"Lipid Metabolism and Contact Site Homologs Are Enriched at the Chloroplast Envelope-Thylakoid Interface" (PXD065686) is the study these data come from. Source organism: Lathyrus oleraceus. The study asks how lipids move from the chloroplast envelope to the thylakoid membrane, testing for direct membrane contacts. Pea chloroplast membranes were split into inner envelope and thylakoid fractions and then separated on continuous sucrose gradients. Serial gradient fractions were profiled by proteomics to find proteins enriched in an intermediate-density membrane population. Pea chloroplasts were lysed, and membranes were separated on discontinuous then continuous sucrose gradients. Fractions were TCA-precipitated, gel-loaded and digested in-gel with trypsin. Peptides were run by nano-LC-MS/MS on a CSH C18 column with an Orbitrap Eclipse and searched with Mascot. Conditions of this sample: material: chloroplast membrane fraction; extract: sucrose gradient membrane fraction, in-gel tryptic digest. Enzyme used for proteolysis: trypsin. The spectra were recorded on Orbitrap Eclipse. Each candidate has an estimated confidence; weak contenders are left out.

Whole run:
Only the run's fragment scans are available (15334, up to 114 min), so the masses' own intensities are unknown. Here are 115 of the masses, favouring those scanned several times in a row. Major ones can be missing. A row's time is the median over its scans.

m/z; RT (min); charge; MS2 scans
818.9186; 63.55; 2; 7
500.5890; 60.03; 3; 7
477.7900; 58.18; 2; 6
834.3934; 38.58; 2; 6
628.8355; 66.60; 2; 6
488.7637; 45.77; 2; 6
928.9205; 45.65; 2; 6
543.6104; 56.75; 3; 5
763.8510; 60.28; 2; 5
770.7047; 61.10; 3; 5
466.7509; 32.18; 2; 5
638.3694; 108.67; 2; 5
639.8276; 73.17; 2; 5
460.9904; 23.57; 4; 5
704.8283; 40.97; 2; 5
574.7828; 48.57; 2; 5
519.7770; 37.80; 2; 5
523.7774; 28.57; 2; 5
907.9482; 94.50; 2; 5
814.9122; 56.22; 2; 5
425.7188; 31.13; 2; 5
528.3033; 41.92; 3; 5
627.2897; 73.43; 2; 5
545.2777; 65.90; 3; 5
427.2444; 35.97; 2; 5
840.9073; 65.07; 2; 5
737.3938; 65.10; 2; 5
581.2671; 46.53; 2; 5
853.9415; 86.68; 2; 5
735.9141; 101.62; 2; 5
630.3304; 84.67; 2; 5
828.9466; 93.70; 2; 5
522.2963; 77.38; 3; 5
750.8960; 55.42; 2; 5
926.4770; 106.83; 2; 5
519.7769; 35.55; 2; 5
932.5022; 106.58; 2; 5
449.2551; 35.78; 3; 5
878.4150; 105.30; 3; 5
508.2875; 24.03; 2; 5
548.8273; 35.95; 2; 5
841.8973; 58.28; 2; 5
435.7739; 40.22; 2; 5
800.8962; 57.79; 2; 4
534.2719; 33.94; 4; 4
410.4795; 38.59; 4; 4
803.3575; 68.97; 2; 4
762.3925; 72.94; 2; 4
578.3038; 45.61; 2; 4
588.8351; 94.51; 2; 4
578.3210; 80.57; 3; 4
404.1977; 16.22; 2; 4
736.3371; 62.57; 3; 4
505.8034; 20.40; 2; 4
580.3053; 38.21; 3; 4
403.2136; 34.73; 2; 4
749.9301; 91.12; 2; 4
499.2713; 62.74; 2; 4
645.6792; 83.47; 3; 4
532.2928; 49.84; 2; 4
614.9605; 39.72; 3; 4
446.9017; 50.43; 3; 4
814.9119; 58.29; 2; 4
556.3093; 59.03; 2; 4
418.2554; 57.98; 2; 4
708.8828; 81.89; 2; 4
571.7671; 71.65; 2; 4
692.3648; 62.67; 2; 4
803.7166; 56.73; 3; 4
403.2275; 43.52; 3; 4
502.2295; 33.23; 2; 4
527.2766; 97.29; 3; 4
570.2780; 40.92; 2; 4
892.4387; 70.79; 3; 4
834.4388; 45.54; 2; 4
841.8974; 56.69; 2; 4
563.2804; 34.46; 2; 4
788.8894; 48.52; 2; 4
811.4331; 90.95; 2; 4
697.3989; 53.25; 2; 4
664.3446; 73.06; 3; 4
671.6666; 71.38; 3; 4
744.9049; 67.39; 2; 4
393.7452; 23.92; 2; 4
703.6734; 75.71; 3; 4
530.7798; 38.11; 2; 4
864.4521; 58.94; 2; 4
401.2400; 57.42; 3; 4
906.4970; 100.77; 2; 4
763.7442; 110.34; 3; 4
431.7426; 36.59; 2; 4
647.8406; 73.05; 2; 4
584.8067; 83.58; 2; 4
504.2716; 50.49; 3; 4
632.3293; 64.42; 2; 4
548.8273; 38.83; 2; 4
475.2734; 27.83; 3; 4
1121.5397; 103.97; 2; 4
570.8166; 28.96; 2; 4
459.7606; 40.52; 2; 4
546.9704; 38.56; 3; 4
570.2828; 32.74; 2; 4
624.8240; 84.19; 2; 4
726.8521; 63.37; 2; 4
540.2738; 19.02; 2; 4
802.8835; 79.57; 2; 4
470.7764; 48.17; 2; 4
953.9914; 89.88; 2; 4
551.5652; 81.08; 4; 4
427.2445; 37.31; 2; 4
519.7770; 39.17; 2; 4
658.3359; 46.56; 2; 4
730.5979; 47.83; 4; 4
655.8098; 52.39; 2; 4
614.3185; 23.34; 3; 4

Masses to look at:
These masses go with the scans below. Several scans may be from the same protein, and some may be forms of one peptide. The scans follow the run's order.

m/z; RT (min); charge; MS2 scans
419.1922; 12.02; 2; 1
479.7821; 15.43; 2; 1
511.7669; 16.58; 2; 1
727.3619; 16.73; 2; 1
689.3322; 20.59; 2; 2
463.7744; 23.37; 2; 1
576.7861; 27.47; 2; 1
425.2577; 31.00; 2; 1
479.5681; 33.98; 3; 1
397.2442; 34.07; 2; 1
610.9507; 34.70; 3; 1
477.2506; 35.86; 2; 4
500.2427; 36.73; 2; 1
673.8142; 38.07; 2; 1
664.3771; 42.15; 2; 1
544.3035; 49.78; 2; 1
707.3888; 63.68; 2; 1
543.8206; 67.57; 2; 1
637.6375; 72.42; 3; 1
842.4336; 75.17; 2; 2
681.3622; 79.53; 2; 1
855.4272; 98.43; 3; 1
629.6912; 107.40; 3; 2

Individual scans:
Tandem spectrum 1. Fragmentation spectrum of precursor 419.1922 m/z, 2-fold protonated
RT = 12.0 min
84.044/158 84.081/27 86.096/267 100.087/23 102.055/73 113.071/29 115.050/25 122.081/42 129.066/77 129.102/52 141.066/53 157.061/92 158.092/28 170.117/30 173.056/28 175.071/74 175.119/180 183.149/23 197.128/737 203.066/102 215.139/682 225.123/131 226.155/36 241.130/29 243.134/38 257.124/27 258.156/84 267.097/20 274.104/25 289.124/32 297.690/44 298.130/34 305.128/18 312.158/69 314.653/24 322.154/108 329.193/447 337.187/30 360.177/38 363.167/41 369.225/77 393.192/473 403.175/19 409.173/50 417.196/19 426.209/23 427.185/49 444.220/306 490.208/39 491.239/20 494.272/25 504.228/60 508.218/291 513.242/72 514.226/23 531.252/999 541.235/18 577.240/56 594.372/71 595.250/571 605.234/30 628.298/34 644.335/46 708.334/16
Peak labels: 175.119 [y1 +R], 322.154 [y2 +M(ox)], 393.192 [y3 +A], 508.218 [y4 +D], 595.250 [y5 +S], 298.130 [y5^2], 708.334 [y6 +L], 243.134 [b2 +EL], 158.092 [y1-NH3], 258.156 [y2-CH4SO], 305.128 [y2-NH3], 329.193 [y3-CH4SO], 444.220 [y4-CH4SO], 490.208 [y4-H2O], 531.252 [y5-CH4SO], 577.240 [y5-H2O], 289.124 [y5-H2O^2], 644.335 [y6-CH4SO], 225.123 [b2-H2O], 312.158 [b3-H2O], 427.185 [b4-H2O], 102.055 [a1], 215.139 [a2], 175.071 [int. SD-CO], 203.066 [int. SD], 274.104 [int. SDA], 84.044 [imm. E-H2O], 86.096 [imm. L/I]
Top hit: ELSDAM(ox)R
Confidence in the match: high, 99%
Could also be: none close

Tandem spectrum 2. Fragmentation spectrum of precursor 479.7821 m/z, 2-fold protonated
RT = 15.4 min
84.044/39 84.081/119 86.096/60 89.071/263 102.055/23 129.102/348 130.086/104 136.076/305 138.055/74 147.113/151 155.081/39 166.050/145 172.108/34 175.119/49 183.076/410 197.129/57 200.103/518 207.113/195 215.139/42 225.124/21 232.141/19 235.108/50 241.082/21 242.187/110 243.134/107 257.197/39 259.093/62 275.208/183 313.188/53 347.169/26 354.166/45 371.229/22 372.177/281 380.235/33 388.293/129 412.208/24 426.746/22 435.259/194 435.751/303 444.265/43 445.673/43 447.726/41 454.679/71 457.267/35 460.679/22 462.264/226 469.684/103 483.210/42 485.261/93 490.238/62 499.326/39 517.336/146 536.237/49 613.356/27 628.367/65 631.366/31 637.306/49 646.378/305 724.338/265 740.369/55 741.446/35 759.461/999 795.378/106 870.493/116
Peak labels: 147.113 [y1 +K], 275.208 [y2 +K], 388.293 [y3 +L], 517.336 [y4 +E], 646.378 [y5 +E], 759.461 [y6 +L], 380.235 [y6^2], 444.265 [y7^2 +Q], 200.103 [b2 +AQ], 313.188 [b3 +L], 129.102 [y1-H2O], 130.086 [y1-NH3], 257.197 [y2-H2O], 499.326 [y4-H2O], 628.367 [y5-H2O], 741.446 [y6-H2O], 371.229 [y6-H2O^2], 870.493 [y7-NH3], 435.259 [y7-H2O^2], 435.751 [y7-NH3^2], 183.076 [b2-NH3], 172.108 [a2], 215.139 [int. LE-CO], 225.124 [int. LE-H2O], 241.082 [int. EE-H2O], 242.187 [int. LK], 243.134 [int. LE], 259.093 [int. EE], 354.166 [int. LEE-H2O], 372.177 [int. LEE], 485.261 [int. LEEL], 84.044 [imm. E-H2O], 84.081 [imm. K-NH3], 86.096 [imm. L/I], 102.055 [imm. E]
Top hit: AQLEELKK
Confidence in the match: high, 99%
Could also be: none close

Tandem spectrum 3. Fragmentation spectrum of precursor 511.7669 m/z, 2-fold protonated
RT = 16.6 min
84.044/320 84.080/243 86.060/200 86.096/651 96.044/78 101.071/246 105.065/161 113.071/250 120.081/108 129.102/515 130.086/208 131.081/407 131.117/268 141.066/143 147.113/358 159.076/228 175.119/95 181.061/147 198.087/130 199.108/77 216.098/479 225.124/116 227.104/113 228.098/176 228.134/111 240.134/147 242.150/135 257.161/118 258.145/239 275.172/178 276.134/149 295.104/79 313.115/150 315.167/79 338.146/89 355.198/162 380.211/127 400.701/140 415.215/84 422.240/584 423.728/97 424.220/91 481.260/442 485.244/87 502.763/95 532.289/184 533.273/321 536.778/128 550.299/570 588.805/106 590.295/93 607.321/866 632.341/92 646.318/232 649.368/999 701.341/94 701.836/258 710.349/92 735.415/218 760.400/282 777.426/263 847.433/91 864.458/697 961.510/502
Peak labels: 147.113 [y1 +K], 275.172 [y2 +Q], 422.240 [y3 +F], 550.299 [y4 +Q], 649.368 [y5 +V], 777.426 [y6 +Q], 864.458 [y7 +S], 159.076 [b2 +GT], 129.102 [y1-H2O], 130.086 [y1-NH3], 257.161 [y2-H2O], 258.145 [y2-NH3], 532.289 [y4-H2O], 533.273 [y4-NH3], 632.341 [y5-NH3], 760.400 [y6-NH3], 847.433 [y7-NH3], 423.728 [y7-H2O^2], 424.220 [y7-NH3^2], 141.066 [b2-H2O], 228.098 [b3-H2O], 131.081 [a2], 502.763 [precursor-H2O^2], 198.087 [int. SQ-H2O], 216.098 [int. SQ], 228.134 [int. QV], 276.134 [int. QF], 315.167 [int. SQV], 84.044 [imm. Q-NH3], 84.080 [imm. K-NH3], 101.071 [imm. Q], 120.081 [imm. F]
Top hit: GTSQVQFQK
Confidence in the match: high, 99%
Could also be: none close

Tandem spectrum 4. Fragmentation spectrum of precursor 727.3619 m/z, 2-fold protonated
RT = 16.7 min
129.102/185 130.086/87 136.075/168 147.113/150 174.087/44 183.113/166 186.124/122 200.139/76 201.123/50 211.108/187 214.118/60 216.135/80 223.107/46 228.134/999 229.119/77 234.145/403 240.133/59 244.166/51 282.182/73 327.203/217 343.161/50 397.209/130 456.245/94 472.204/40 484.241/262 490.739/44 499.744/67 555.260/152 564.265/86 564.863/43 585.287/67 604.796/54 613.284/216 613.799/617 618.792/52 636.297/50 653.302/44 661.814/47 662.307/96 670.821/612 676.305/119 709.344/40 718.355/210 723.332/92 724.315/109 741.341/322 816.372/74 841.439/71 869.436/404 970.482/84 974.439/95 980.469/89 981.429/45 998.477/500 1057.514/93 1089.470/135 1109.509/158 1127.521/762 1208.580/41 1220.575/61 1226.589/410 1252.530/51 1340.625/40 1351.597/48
Peak labels: 147.113 [y1 +K], 234.145 [y2 +S], 397.209 [y3 +Y], 484.241 [y4 +S], 613.284 [y5 +E], 741.341 [y6 +Q], 869.436 [y7 +K], 998.477 [y8 +E], 499.744 [y8^2], 1127.521 [y9 +E], 564.265 [y9^2], 1226.589 [y10 +V], 613.799 [y10^2], 1340.625 [y11 +N], 670.821 [y11^2], 228.134 [b2 +LN], 327.203 [b3 +V], 456.245 [b4 +E], 585.287 [b5 +E], 841.439 [b7 +KQ], 970.482 [b8 +E], 1057.514 [b9 +S], 1220.575 [b10 +Y], 129.102 [y1-H2O], 130.086 [y1-NH3], 216.135 [y2-H2O], 723.332 [y6-H2O], 724.315 [y6-NH3], 980.469 [y8-H2O], 490.739 [y8-H2O^2], 1109.509 [y9-H2O], 555.260 [y9-H2O^2], 1208.580 [y10-H2O], 604.796 [y10-H2O^2], 661.814 [y11-H2O^2], 662.307 [y11-NH3^2], 211.108 [b2-NH3], 200.139 [a2], 718.355 [precursor-H2O^2], 186.124 [int. NV-CO], 201.123 [int. VE-CO], 214.118 [int. NV], 229.119 [int. VE], 343.161 [int. NVE], 472.204 [int. NVEE], 136.075 [imm. Y]
Top hit: LNVEEKQESYSK
Confidence in the match: high, 99%
Could also be: none close

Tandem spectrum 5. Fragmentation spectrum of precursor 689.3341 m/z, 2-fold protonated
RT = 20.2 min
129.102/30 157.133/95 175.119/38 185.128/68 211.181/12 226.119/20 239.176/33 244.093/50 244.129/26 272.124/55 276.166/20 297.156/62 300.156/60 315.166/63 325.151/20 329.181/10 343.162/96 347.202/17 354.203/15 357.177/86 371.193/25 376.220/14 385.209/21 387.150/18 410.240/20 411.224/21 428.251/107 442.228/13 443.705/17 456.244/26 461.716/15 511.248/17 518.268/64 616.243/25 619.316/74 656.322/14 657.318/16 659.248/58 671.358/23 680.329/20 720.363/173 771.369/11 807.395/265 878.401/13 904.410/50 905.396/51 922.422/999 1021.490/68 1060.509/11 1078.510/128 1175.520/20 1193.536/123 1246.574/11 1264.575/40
Peak labels: 175.119 [y1 +R], 276.166 [y2 +T], 347.202 [y3 +A], 518.268 [y5 +GN], 619.316 [y6 +T], 720.363 [y7 +T], 807.395 [y8 +S], 922.422 [y9 +N(deam)], 461.716 [y9^2], 1021.490 [y10 +V], 511.248 [y10^2], 1078.510 [y11 +G], 1193.536 [y12 +D], 1264.575 [y13 +A], 185.128 [b2 +IA], 300.156 [b3 +D], 357.177 [b4 +G], 456.244 [b5 +V], 904.410 [y9-H2O], 905.396 [y9-NH3], 1060.509 [y11-H2O], 1175.520 [y12-H2O], 1246.574 [y13-H2O], 157.133 [a2], 329.181 [a4], 428.251 [a5], 680.329 [precursor-H2O^2], 244.093 [int. ADG], 272.124 [int. DGV], 343.162 [int. ADGV], 387.150 [int. DGVN(deam)]
Top hit: IADGVN(deam)STTGNATR
Confidence in the match: high, 99%
Could also be: none close

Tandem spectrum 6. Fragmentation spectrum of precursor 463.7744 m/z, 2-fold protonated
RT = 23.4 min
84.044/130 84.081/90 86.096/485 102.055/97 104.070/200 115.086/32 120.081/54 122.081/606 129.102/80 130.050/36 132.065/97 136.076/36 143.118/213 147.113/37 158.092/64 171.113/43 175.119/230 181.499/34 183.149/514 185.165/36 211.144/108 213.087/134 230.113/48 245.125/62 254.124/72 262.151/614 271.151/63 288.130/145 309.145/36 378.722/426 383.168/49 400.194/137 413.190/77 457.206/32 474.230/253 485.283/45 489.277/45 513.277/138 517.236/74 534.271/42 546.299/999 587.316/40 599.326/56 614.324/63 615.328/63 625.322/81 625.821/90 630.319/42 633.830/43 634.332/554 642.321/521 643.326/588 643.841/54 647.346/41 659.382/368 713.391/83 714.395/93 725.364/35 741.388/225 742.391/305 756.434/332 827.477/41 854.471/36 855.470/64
Peak labels: 175.119 [y1 +R], 489.277 [y4 +SQV], 546.299 [y5 +G], 659.382 [y6 +I], 756.434 [y7 +P], 378.722 [y7^2], 171.113 [b2 +AV], 158.092 [y1-NH3], 143.118 [a2], 84.044 [imm. Q-NH3], 86.096 [imm. L/I]
Top hit: AVPIGSQVR
Confidence in the match: high, 99%
Could also be: none close

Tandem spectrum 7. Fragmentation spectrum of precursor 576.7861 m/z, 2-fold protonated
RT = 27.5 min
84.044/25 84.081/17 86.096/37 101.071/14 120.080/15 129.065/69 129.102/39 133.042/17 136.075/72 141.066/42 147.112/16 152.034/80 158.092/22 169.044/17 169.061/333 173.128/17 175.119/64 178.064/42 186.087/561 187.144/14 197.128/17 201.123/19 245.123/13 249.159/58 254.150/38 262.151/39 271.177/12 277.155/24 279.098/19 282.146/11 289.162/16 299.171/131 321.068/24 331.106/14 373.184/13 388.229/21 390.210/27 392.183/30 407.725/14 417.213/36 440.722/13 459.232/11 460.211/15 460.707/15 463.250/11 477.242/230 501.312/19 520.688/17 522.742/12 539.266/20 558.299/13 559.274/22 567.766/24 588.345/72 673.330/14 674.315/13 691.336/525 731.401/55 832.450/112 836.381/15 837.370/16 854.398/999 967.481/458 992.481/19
Peak labels: 175.119 [y1 +R], 262.151 [y2 +S], 390.210 [y3 +Q], 477.242 [y4 +S], 691.336 [y6 +DV], 854.398 [y7 +Y], 967.481 [y8 +I], 186.087 [b2 +GQ], 299.171 [b3 +I], 245.123 [y2-NH3], 373.184 [y3-NH3], 459.232 [y4-H2O], 460.211 [y4-NH3], 558.299 [y5-H2O], 673.330 [y6-H2O], 674.315 [y6-NH3], 836.381 [y7-H2O], 837.370 [y7-NH3], 539.266 [y9-H2O^2], 169.061 [b2-NH3], 282.146 [b3-NH3], 158.092 [a2], 271.177 [a3], 249.159 [int. IY-CO], 277.155 [int. IY], 279.098 [int. YD], 392.183 [int. IYD], 84.044 [imm. Q-NH3], 86.096 [imm. L/I], 101.071 [imm. Q], 136.075 [imm. Y]
Top hit: GQIYDVSQSR
Confidence in the match: high, 99%
Could also be: none close

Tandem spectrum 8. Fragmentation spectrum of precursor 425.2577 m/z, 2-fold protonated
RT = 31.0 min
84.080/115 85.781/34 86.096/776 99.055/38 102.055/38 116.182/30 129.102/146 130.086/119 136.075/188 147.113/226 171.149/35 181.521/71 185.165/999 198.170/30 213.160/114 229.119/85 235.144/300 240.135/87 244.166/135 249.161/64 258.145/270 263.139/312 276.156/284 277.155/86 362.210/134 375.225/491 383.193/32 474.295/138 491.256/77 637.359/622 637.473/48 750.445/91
Peak labels: 147.113 [y1 +K], 276.156 [y2 +E], 375.225 [y3 +V], 474.295 [y4 +V], 637.359 [y5 +Y], 750.445 [y6 +I], 213.160 [b2 +VI], 129.102 [y1-H2O], 130.086 [y1-NH3], 258.145 [y2-H2O], 185.165 [a2], 229.119 [int. VE], 235.144 [int. YV-CO], 249.161 [int. IY-CO], 263.139 [int. YV], 277.155 [int. IY], 362.210 [int. YVV], 84.080 [imm. K-NH3], 86.096 [imm. L/I], 102.055 [imm. E], 136.075 [imm. Y]
Top hit: VIYVVEK
Confidence in the match: high, 99%
Could also be: none close

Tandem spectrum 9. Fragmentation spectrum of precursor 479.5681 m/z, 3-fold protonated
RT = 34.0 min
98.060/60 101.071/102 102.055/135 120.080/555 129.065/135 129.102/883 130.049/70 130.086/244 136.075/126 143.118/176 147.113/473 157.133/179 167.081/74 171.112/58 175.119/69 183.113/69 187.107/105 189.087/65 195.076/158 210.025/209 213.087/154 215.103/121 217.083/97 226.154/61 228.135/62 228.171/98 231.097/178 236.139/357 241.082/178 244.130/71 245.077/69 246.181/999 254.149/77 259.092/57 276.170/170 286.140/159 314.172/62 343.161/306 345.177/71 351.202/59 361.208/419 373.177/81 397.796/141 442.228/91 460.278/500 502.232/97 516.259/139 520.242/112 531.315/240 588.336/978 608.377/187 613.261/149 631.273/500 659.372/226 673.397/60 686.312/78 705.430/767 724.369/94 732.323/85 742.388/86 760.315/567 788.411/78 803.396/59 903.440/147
Peak labels: 147.113 [y1 +K], 246.181 [y2 +V], 361.208 [y3 +D], 460.278 [y4 +V], 531.315 [y5 +A], 588.336 [y6 +G], 659.372 [y7 +A], 788.411 [y8 +E], 903.440 [y9 +D], 259.092 [b2 +EE], 129.102 [y1-H2O], 130.086 [y1-NH3], 228.171 [y2-H2O], 241.082 [b2-H2O], 631.273 [b5-H2O], 760.315 [b6-H2O], 102.055 [a1], 231.097 [a2], 101.071 [int. AG-CO], 129.065 [int. AG], 143.118 [int. AV-CO], 171.112 [int. AV], 187.107 [int. VD-CO], 215.103 [int. VD], 217.083 [int. DE-CO], 228.135 [int. GAV], 244.130 [int. KD], 245.077 [int. DE], 276.170 [int. FK], 286.140 [int. AVD], 314.172 [int. VDV], 343.161 [int. GAVD], 520.242 [int. EFKD], 120.080 [imm. F]
Top hit: EEFKDEAGAVDVK
Confidence in the match: high, 99%
Could also be: none close

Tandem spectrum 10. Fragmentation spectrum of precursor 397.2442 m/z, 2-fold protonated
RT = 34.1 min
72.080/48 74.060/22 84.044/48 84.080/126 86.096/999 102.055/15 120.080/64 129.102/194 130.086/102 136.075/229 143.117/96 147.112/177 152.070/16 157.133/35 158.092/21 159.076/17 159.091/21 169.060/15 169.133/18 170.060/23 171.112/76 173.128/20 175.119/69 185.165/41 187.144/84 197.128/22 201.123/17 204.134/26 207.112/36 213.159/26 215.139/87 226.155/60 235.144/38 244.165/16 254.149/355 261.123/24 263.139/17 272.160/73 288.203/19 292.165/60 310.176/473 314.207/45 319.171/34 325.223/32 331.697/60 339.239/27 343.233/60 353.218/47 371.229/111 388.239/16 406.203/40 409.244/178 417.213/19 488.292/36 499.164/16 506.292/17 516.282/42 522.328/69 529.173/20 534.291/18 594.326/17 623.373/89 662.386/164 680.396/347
Peak labels: 147.112 [y1 +K], 310.176 [y2 +Y], 409.244 [y3 +V], 522.328 [y4 +L], 623.373 [y5 +T], 680.396 [y6 +G], 171.112 [b2 +LG], 272.160 [b3 +T], 129.102 [y1-H2O], 130.086 [y1-NH3], 292.165 [y2-H2O], 662.386 [y6-H2O], 331.697 [y6-H2O^2], 254.149 [b3-H2O], 143.117 [a2], 244.165 [a3], 388.239 [precursor-H2O^2], 159.076 [int. GT], 185.165 [int. LV-CO], 187.144 [int. TL-CO], 197.128 [int. TL-H2O], 213.159 [int. LV], 215.139 [int. TL], 235.144 [int. VY-CO], 263.139 [int. VY], 314.207 [int. TLV], 371.229 [int. GTLV], 72.080 [imm. V], 74.060 [imm. T], 84.080 [imm. K-NH3], 86.096 [imm. L/I], 136.075 [imm. Y]
Top hit: LGTLVYK
Confidence in the match: high, 99%
Could also be: none close

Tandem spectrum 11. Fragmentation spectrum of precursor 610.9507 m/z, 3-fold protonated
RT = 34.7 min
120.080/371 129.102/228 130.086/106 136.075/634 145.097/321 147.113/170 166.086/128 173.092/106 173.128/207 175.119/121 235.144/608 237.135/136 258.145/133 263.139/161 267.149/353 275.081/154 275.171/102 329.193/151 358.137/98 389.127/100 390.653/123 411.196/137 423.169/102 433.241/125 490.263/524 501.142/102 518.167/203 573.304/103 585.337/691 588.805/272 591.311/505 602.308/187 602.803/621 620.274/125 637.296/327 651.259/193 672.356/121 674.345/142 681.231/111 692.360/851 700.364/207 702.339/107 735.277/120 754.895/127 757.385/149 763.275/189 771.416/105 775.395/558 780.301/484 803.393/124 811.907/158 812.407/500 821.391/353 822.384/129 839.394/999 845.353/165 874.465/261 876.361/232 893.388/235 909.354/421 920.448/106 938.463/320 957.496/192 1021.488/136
Peak labels: 147.113 [y1 +K], 275.171 [y2 +Q], 433.241 [y4 +GT], 490.263 [y5 +G], 591.311 [y6 +T], 692.360 [y7 +T], 839.394 [y8 +M(ox)], 938.463 [y9 +V], 263.139 [b2 +VY], 423.169 [b3 +C(cam)], 651.259 [b5 +NN], 780.301 [b6 +E], 893.388 [b7 +L], 129.102 [y1-H2O], 130.086 [y1-NH3], 258.145 [y2-NH3], 573.304 [y6-H2O], 674.345 [y7-H2O], 775.395 [y8-CH4SO], 821.391 [y8-H2O], 411.196 [y8-H2O^2], 874.465 [y9-CH4SO], 920.448 [y9-H2O], 763.275 [b6-NH3], 876.361 [b7-NH3], 235.144 [a2], 275.081 [int. C(cam)N], 358.137 [int. NNE], 389.127 [int. C(cam)NN], 518.167 [int. C(cam)NNE], 136.075 [imm. Y]
Top hit: VYC(cam)NNELVM(ox)TTGGTQK
Confidence in the match: high, 99%
Could also be: none close

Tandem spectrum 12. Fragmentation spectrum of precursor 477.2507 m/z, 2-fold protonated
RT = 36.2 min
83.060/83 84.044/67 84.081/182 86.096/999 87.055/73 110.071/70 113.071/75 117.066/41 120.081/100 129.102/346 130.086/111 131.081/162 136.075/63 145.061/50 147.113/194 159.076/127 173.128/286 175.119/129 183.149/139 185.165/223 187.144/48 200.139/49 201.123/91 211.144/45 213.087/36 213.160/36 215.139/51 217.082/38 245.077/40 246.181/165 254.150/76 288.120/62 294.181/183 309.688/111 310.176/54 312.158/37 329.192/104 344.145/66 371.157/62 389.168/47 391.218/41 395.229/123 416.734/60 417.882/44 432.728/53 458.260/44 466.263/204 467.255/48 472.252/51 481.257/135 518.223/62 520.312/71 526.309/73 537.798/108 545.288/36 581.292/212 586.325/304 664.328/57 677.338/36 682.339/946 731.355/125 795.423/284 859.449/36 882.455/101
Peak labels: 147.113 [y1 +K], 294.181 [y2 +F], 395.229 [y3 +T], 466.263 [y4 +A], 581.292 [y5 +D], 682.339 [y6 +T], 795.423 [y7 +I], 882.455 [y8 +S], 159.076 [b2 +AS], 129.102 [y1-H2O], 130.086 [y1-NH3], 664.328 [y6-H2O], 432.728 [y8-H2O^2], 254.150 [b3-H2O], 131.081 [a2], 173.128 [int. SI-CO], 187.144 [int. IT-CO], 201.123 [int. SI], 215.139 [int. IT], 217.082 [int. TD], 288.120 [int. TDA], 389.168 [int. TDAT], 84.081 [imm. K-NH3], 86.096 [imm. L/I], 120.081 [imm. F]
Top hit: ASITDATFK
Confidence in the match: high, 99%
Could also be: none close

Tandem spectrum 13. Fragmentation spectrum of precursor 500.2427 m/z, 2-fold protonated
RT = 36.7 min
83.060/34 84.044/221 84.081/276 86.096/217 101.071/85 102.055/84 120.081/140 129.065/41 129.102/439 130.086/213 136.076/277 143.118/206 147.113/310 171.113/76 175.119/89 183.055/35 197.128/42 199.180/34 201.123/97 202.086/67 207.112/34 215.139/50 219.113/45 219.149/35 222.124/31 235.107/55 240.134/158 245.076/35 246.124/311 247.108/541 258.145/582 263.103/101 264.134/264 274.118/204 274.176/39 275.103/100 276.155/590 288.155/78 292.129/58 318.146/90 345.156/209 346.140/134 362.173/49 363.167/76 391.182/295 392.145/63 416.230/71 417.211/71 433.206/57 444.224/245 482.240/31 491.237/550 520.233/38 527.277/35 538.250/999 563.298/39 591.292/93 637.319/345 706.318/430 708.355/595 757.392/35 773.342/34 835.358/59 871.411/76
Peak labels: 147.113 [y1 +K], 276.155 [y2 +E], 391.182 [y3 +D], 538.250 [y4 +F], 637.319 [y5 +V], 708.355 [y6 +A], 871.411 [y7 +Y], 292.129 [b2 +QY], 363.167 [b3 +A], 129.102 [y1-H2O], 130.086 [y1-NH3], 258.145 [y2-H2O], 274.118 [b2-H2O], 275.103 [b2-NH3], 345.156 [b3-H2O], 346.140 [b3-NH3], 444.224 [b4-H2O], 591.292 [b5-H2O], 706.318 [b6-H2O], 835.358 [b7-H2O], 101.071 [a1], 264.134 [a2], 491.237 [precursor-H2O^2], 143.118 [int. AV-CO], 171.113 [int. AV], 207.112 [int. YA-CO], 235.107 [int. YA], 245.076 [int. DE], 263.103 [int. FD], 362.173 [int. VFD], 392.145 [int. FDE], 433.206 [int. AVFD], 84.044 [imm. E-H2O], 84.081 [imm. K-NH3], 102.055 [imm. E], 120.081 [imm. F], 136.076 [imm. Y]
Top hit: QYAVFDEK
Confidence in the match: high, 99%
Could also be: none close

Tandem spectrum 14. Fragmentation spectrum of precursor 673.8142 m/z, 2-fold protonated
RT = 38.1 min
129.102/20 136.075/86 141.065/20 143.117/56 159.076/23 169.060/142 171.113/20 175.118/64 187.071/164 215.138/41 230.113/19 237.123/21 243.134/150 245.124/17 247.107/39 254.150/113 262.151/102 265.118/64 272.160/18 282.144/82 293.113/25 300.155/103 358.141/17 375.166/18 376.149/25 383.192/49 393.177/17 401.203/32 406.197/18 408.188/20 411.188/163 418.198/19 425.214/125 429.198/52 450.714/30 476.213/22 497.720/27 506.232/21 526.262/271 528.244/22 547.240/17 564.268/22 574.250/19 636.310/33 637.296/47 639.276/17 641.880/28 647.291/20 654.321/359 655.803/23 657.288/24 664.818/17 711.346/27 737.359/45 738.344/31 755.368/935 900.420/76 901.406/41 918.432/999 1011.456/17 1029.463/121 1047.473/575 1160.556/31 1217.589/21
Peak labels: 175.118 [y1 +R], 262.151 [y2 +S], 425.214 [y3 +Y], 526.262 [y4 +T], 654.321 [y5 +Q], 755.368 [y6 +T], 918.432 [y7 +Y], 1047.473 [y8 +E], 1160.556 [y9 +L], 1217.589 [y10 +G], 187.071 [b2 +EG], 300.155 [b3 +L], 429.198 [b4 +E], 245.124 [y2-NH3], 408.188 [y3-NH3], 636.310 [y5-H2O], 637.296 [y5-NH3], 737.359 [y6-H2O], 738.344 [y6-NH3], 900.420 [y7-H2O], 901.406 [y7-NH3], 450.714 [y7-H2O^2], 1029.463 [y8-H2O], 169.060 [b2-H2O], 282.144 [b3-H2O], 411.188 [b4-H2O], 574.250 [b5-H2O], 159.076 [a2], 272.160 [a3], 401.203 [a4], 143.117 [int. GL-CO], 171.113 [int. GL], 215.138 [int. LE-CO], 230.113 [int. TQ], 237.123 [int. YT-CO], 243.134 [int. LE], 247.107 [int. YT-H2O], 265.118 [int. YT], 293.113 [int. EY], 375.166 [int. YTQ-H2O], 393.177 [int. YTQ], 406.197 [int. LEY], 136.075 [imm. Y]
Top hit: EGLEYTQTYSR
Confidence in the match: high, 99%
Could also be: none close

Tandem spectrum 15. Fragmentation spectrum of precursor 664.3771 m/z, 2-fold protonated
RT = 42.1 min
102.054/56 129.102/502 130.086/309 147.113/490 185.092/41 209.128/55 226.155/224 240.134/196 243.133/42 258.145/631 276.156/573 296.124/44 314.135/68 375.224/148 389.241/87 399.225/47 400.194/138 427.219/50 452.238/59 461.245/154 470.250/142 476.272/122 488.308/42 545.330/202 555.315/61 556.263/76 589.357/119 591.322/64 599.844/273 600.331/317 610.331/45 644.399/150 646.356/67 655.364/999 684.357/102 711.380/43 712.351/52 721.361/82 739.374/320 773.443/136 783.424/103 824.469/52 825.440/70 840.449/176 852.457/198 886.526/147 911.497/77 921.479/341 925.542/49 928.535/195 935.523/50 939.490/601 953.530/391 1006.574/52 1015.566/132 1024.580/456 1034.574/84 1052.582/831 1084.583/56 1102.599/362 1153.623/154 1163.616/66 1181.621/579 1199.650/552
Peak labels: 147.113 [y1 +K], 276.156 [y2 +E], 375.224 [y3 +V], 488.308 [y4 +L], 545.330 [y5 +G], 644.399 [y6 +V], 773.443 [y7 +E], 886.526 [y8 +L], 1015.566 [y9 +E], 1102.599 [y10 +S], 1199.650 [y11 +P], 600.331 [y11^2], 226.155 [b2 +KP], 555.315 [b5 +SEL], 684.357 [b6 +E], 783.424 [b7 +V], 840.449 [b8 +G], 953.530 [b9 +L], 591.322 [b11^2 +VE], 129.102 [y1-H2O], 130.086 [y1-NH3], 258.145 [y2-H2O], 1084.583 [y10-H2O], 209.128 [b2-NH3], 935.523 [b9-H2O], 925.542 [a9], 185.092 [int. PS], 243.133 [int. EL], 296.124 [int. PSE-H2O], 314.135 [int. PSE], 399.225 [int. LEVG], 427.219 [int. PSEL], 556.263 [int. PSELE], 102.054 [imm. E]
Top hit: KPSELEVGLVEK
Confidence in the match: high, 99%
Could also be: none close
Probable co-eluting peptide: EGGRPLELSIEK, charge 2, m/z 664.36; its peaks: 389.241 [y3], 400.194 [b4], 476.272 [y4], 589.357 [y5], 610.331 [b6], 739.374 [b7], 852.457 [b8], 928.535 [y8], 939.490 [b9], 1181.621 [b11]

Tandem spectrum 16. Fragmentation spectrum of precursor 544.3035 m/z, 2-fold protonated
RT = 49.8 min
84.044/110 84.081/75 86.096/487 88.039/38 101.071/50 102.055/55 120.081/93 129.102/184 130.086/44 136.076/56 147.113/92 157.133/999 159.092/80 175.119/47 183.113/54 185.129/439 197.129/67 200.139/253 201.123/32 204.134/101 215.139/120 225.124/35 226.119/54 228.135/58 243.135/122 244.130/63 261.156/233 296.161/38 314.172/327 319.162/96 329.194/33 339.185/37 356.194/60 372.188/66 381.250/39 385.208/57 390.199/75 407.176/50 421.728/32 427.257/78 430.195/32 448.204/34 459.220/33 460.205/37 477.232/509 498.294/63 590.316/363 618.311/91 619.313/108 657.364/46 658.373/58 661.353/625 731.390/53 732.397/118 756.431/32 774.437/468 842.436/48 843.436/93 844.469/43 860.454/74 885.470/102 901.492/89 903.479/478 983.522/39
Peak labels: 147.113 [y1 +K], 261.156 [y2 +N], 390.199 [y3 +E], 477.232 [y4 +S], 590.316 [y5 +I], 661.353 [y6 +A], 774.437 [y7 +L], 903.479 [y8 +E], 185.129 [b2 +AL], 314.172 [b3 +E], 427.257 [b4 +L], 498.294 [b5 +A], 129.102 [y1-H2O], 130.086 [y1-NH3], 244.130 [y2-NH3], 372.188 [y3-H2O], 459.220 [y4-H2O], 460.205 [y4-NH3], 756.431 [y7-H2O], 885.470 [y8-H2O], 296.161 [b3-H2O], 157.133 [a2], 183.113 [int. IS-H2O], 201.123 [int. IS], 215.139 [int. LE-CO], 225.124 [int. LE-H2O], 243.135 [int. LE], 84.044 [imm. E-H2O], 84.081 [imm. K-NH3], 86.096 [imm. L/I], 102.055 [imm. E]
Top hit: ALELAISENK
Confidence in the match: high, 99%
Could also be: none close

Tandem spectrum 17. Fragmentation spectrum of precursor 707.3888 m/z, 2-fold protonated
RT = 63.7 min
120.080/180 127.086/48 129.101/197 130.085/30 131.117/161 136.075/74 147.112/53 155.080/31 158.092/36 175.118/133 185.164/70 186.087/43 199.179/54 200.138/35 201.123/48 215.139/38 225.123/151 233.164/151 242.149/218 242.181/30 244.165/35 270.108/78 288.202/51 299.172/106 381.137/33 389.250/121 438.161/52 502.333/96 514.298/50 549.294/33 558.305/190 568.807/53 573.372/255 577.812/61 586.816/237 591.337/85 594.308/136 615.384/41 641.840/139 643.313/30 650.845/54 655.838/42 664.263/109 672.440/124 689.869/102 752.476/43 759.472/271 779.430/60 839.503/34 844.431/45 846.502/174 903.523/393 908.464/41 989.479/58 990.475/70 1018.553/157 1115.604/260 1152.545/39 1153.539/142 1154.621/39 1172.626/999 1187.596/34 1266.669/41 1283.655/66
Peak labels: 175.118 [y1 +R], 288.202 [y2 +I], 389.250 [y3 +T], 502.333 [y4 +L], 573.372 [y5 +A], 672.440 [y6 +V], 759.472 [y7 +S], 846.502 [y8 +S], 903.523 [y9 +G], 1018.553 [y10 +D], 1115.604 [y11 +P], 558.305 [y11^2], 1172.626 [y12 +G], 586.816 [y12^2], 650.845 [y13^2 +Q], 242.149 [b2 +LQ], 299.172 [b3 +G], 158.092 [y1-NH3], 1154.621 [y12-H2O], 577.812 [y12-H2O^2], 1283.655 [y13-NH3], 641.840 [y13-H2O^2], 225.123 [b2-NH3], 127.086 [int. GP-CO], 155.080 [int. GP], 186.087 [int. QG], 215.139 [int. LT], 270.108 [int. GPD]
Top hit: LQGPDGSSVALTIR
Confidence in the match: high, 99%
Could also be: none close

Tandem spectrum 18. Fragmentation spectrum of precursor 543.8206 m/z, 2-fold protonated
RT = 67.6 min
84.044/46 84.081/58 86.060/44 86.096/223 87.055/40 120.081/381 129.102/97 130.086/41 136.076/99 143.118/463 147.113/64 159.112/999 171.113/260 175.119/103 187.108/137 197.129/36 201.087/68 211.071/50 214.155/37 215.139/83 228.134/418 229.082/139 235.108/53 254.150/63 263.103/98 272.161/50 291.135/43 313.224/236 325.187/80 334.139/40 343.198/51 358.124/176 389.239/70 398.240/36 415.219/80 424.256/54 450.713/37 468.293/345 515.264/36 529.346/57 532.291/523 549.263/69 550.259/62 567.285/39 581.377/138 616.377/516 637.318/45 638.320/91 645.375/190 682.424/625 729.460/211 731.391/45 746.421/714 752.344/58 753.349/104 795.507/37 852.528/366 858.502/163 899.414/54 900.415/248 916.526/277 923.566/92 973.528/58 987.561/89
Peak labels: 175.119 [y1 +R], 532.291 [y4 +PIM(ox)], 645.375 [y5 +L], 746.421 [y6 +T], 916.526 [y8 +GI], 987.561 [y9 +A], 171.113 [b2 +VA], 228.134 [b3 +G], 468.293 [y4-CH4SO], 515.264 [y4-NH3], 581.377 [y5-CH4SO], 682.424 [y6-CH4SO], 795.507 [y7-CH4SO], 852.528 [y8-CH4SO], 923.566 [y9-CH4SO], 424.256 [b5-H2O], 143.118 [a2], 254.150 [int. GIT-H2O], 272.161 [int. GIT], 343.198 [int. AGIT], 86.096 [imm. L/I]
Top hit: VAGITLPIM(ox)R
Confidence in the match: high, 99%
Could also be: none close

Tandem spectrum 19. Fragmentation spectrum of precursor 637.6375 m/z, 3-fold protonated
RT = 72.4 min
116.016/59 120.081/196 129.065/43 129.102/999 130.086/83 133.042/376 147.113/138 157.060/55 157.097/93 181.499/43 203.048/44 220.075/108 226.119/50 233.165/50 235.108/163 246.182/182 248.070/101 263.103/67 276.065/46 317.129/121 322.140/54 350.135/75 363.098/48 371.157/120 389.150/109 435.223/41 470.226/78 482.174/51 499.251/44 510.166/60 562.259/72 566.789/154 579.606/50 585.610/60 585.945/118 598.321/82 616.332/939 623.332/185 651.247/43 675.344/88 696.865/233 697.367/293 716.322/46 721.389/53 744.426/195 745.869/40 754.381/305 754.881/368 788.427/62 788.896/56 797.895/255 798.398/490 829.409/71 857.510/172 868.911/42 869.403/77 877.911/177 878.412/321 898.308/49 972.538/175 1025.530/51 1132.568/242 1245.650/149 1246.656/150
Peak labels: none
Top hit: no peptide assigned
A peptide near this m/z would explain some peaks: KDAQASDIPVVLIENSGR, charge 3, m/z 638.01; its peaks: 562.259 [y5], 675.344 [y6], 716.322 [b7], 788.427 [y7], 829.409 [b8], 1025.530 [b10]

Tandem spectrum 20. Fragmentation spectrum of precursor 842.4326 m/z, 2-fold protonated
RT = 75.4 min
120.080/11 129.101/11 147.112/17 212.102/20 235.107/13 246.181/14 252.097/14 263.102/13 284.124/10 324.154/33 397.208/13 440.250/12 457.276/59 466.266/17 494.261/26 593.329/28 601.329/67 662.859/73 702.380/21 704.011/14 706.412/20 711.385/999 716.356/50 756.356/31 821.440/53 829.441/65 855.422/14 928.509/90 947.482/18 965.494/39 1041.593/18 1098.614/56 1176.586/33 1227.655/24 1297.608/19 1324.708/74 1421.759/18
Peak labels: 147.112 [y1 +K], 246.181 [y2 +V], 457.276 [y4 +PN], 601.329 [y6 +GS], 716.356 [y7 +D], 829.441 [y8 +I], 928.509 [y9 +V], 1041.593 [y10 +I], 1098.614 [y11 +G], 1227.655 [y12 +E], 1324.708 [y13 +P], 662.859 [y13^2], 1421.759 [y14 +P], 711.385 [y14^2], 263.102 [b2 +FD], 756.356 [b7], 855.422 [b8 +V], 129.101 [y1-H2O], 440.250 [y4-NH3], 702.380 [y14-H2O^2], 235.107 [a2], 212.102 [int. PN], 284.124 [int. PEG], 324.154 [int. PPE], 397.208 [int. PEGI], 494.261 [int. PPEGI], 593.329 [int. PPEGIV], 120.080 [imm. F]
Top hit: FDPPEGIVIDGSPNVK
Confidence in the match: high, 99%
Could also be: none close

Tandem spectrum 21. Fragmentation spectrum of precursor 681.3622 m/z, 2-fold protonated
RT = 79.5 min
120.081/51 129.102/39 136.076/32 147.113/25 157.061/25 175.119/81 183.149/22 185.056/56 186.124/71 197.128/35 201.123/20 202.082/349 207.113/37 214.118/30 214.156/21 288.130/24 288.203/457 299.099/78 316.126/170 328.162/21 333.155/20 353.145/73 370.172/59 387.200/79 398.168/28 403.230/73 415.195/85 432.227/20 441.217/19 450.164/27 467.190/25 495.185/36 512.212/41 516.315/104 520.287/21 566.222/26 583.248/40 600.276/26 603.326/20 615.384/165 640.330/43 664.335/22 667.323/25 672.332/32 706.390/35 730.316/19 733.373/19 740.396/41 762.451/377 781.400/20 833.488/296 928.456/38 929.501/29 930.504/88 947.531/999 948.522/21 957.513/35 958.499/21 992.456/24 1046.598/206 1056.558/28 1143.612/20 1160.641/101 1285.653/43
Peak labels: 175.119 [y1 +R], 288.203 [y2 +L], 403.230 [y3 +D], 516.315 [y4 +L], 615.384 [y5 +V], 762.451 [y6 +F], 833.488 [y7 +A], 947.531 [y8 +N], 1046.598 [y9 +V], 1160.641 [y10 +N], 202.082 [b2 +SN], 316.126 [b3 +N], 415.195 [b4 +V], 600.276 [b6 +NA], 930.504 [y8-NH3], 1143.612 [y10-NH3], 185.056 [b2-NH3], 299.099 [b3-NH3], 398.168 [b4-NH3], 512.212 [b5-NH3], 583.248 [b6-NH3], 730.316 [b7-NH3], 288.130 [a3], 387.200 [a4], 186.124 [int. NV-CO], 214.118 [int. NV], 328.162 [int. NNV], 333.155 [int. NAF], 432.227 [int. VNAF], 120.081 [imm. F]
Top hit: SNNVNAFVLDLR
Confidence in the match: high, 99%
Could also be: none close

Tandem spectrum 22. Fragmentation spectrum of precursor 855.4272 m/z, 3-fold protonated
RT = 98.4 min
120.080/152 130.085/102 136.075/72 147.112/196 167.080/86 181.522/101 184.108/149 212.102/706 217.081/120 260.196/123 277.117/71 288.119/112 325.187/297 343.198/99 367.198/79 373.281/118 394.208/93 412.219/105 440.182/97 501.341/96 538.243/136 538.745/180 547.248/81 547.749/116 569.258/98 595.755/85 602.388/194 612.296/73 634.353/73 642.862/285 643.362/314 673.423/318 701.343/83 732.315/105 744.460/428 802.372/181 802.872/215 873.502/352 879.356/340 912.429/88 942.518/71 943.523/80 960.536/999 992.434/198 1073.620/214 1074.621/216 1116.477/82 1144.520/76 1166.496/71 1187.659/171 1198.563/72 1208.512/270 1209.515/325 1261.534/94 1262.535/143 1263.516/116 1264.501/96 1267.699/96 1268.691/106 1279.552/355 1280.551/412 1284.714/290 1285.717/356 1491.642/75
Peak labels: none
Top hit: no peptide assigned
A peptide near this m/z would explain some peaks: YPLNEDM(ox)LTDAPNLSEAATQLIK, charge 3, m/z 855.09; its peaks: 147.112 [y1], 260.196 [y2], 373.281 [y3], 501.341 [y4], 602.388 [y5], 673.423 [y6], 732.315 [b6], 744.460 [y7], 873.502 [y8], 879.356 [b7], 960.536 [y9], 992.434 [b8], 1073.620 [y10], 1187.659 [y11], 1208.512 [b10], 1279.552 [b11], 1284.714 [y12]

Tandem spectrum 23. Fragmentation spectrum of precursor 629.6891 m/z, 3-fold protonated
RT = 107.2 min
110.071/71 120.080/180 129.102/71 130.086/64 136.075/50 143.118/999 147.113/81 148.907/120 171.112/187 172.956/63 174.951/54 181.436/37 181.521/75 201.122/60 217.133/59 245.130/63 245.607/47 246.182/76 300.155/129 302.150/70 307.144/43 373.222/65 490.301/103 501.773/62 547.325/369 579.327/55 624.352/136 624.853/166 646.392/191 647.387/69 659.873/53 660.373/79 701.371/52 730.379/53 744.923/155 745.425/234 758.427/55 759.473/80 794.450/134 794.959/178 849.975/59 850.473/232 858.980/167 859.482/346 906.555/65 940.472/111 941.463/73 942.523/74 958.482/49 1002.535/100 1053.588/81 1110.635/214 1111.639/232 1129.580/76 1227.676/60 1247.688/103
Peak labels: 147.113 [y1 +K], 246.182 [y2 +V], 490.301 [y4 +PF], 547.325 [y5 +G], 646.392 [y6 +V], 759.473 [y7 +L], 906.555 [y8 +F], 1110.635 [y10 +GF], 1247.688 [y11 +H], 624.352 [y11^2], 659.873 [y12^2 +A], 744.923 [y14^2 +GL], 794.450 [y15^2 +V], 858.980 [y16^2 +E], 171.112 [b2 +GI], 300.155 [b3 +E], 129.102 [y1-H2O], 130.086 [y1-NH3], 849.975 [y16-H2O^2], 850.473 [y16-NH3^2], 143.118 [a2], 217.133 [int. PF-CO], 245.130 [int. PF], 302.150 [int. GPF], 110.071 [imm. H], 120.080 [imm. F], 624.853 [y11^2 isotope], 660.373 [y12^2 isotope], 745.425 [y14^2 isotope], 794.959 [y15^2 isotope], 1111.639 [y10 isotope]
Top hit: GIEVGLAHGFFLVGPFVK
Confidence in the match: high, 99%
Could also be: none close

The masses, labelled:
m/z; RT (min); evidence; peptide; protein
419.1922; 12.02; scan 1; ELSDAM(ox)R; L-ascorbate peroxidase (A0A9D4WQH1)
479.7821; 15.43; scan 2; AQLEELKK; ATP synthase 24 kDa subunit, mitochondrial (A0A9D4VI41)
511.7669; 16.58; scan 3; GTSQVQFQK; Chloroplast lumen common family protein (A0A9D4WP59)
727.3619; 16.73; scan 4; LNVEEKQESYSK; FAX1
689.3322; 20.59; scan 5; IADGVN(deam)STTGNATR; Thylakoid lumenal 15 kDa protein 1, chloroplastic (A0A9D4WT81)
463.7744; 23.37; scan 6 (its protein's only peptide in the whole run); AVPIGSQVR; RRM domain-containing protein (A0A9D5BBW8) (rests on one peptide)
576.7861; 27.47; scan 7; GQIYDVSQSR; Membrane steroid-binding protein 1 (A0A9D4WCW2)
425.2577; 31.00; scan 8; VIYVVEK; SLH domain-containing protein (A0A9D4YFH8)
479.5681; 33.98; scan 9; EEFKDEAGAVDVK; ATP synthase 24 kDa subunit, mitochondrial (A0A9D4VI41)
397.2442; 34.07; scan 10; LGTLVYK; Cis-prenyltransferase (A0A9D4XXT6)
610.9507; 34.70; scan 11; VYC(cam)NNELVM(ox)TTGGTQK; 50S ribosomal protein L31 (A0A9D4W1K7)
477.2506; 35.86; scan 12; ASITDATFK; OEP24
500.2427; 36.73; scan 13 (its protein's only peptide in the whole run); QYAVFDEK; Reticulon-like protein (A0A9D4XIC9) (rests on one peptide)
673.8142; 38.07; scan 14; EGLEYTQTYSR; DNA gyrase subunit B (A0A9D4XYK5)
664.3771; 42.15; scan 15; KPSELEVGLVEK; Cis-prenyltransferase (A0A9D4XXT6)
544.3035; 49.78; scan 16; ALELAISENK; Chloroplast lumen common family protein (A0A9D4WP59)
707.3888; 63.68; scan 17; LQGPDGSSVALTIR; C-terminal processing peptidase (A0A9D4WAY5)
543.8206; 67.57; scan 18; VAGITLPIM(ox)R; polyribonucleotide nucleotidyltransferase (A0A9D5B2D4)
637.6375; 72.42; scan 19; not assigned; -
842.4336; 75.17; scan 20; FDPPEGIVIDGSPNVK; L-ascorbate peroxidase (A0A9D4WQH1)
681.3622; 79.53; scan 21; SNNVNAFVLDLR; C-terminal processing peptidase (A0A9D4WAY5)
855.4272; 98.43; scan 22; not assigned; -
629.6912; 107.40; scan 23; GIEVGLAHGFFLVGPFVK; Photosystem I reaction center subunit XI, chloroplastic (A0A9D4XXL8)

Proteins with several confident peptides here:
- Scans 1 and 20: 2 peptides of L-ascorbate peroxidase (KIW84_052616, A0A9D4WQH1). These scans cover residues 364-379 and 394-400 of its 442 residues.
- Scans 2 and 9: 2 peptides of ATP synthase 24 kDa subunit, mitochondrial (KIW84_071369, A0A9D4VI41). These scans cover residues 288-295 and 308-320 of its 328 residues.
- Scans 3 and 16: 2 peptides of Chloroplast lumen common family protein (KIW84_052083, A0A9D4WP59). These scans cover residues 233-242 and 330-338 of its 348 residues.
- Scans 10 and 15: 2 peptides of Cis-prenyltransferase (KIW84_033875, A0A9D4XXT6). These scans cover residues 143-149 and 264-275 of its 295 residues.
- Scans 17 and 21: 2 peptides of C-terminal processing peptidase (KIW84_063777, A0A9D4WAY5). These scans cover residues 256-269 and 331-342 of its 500 residues.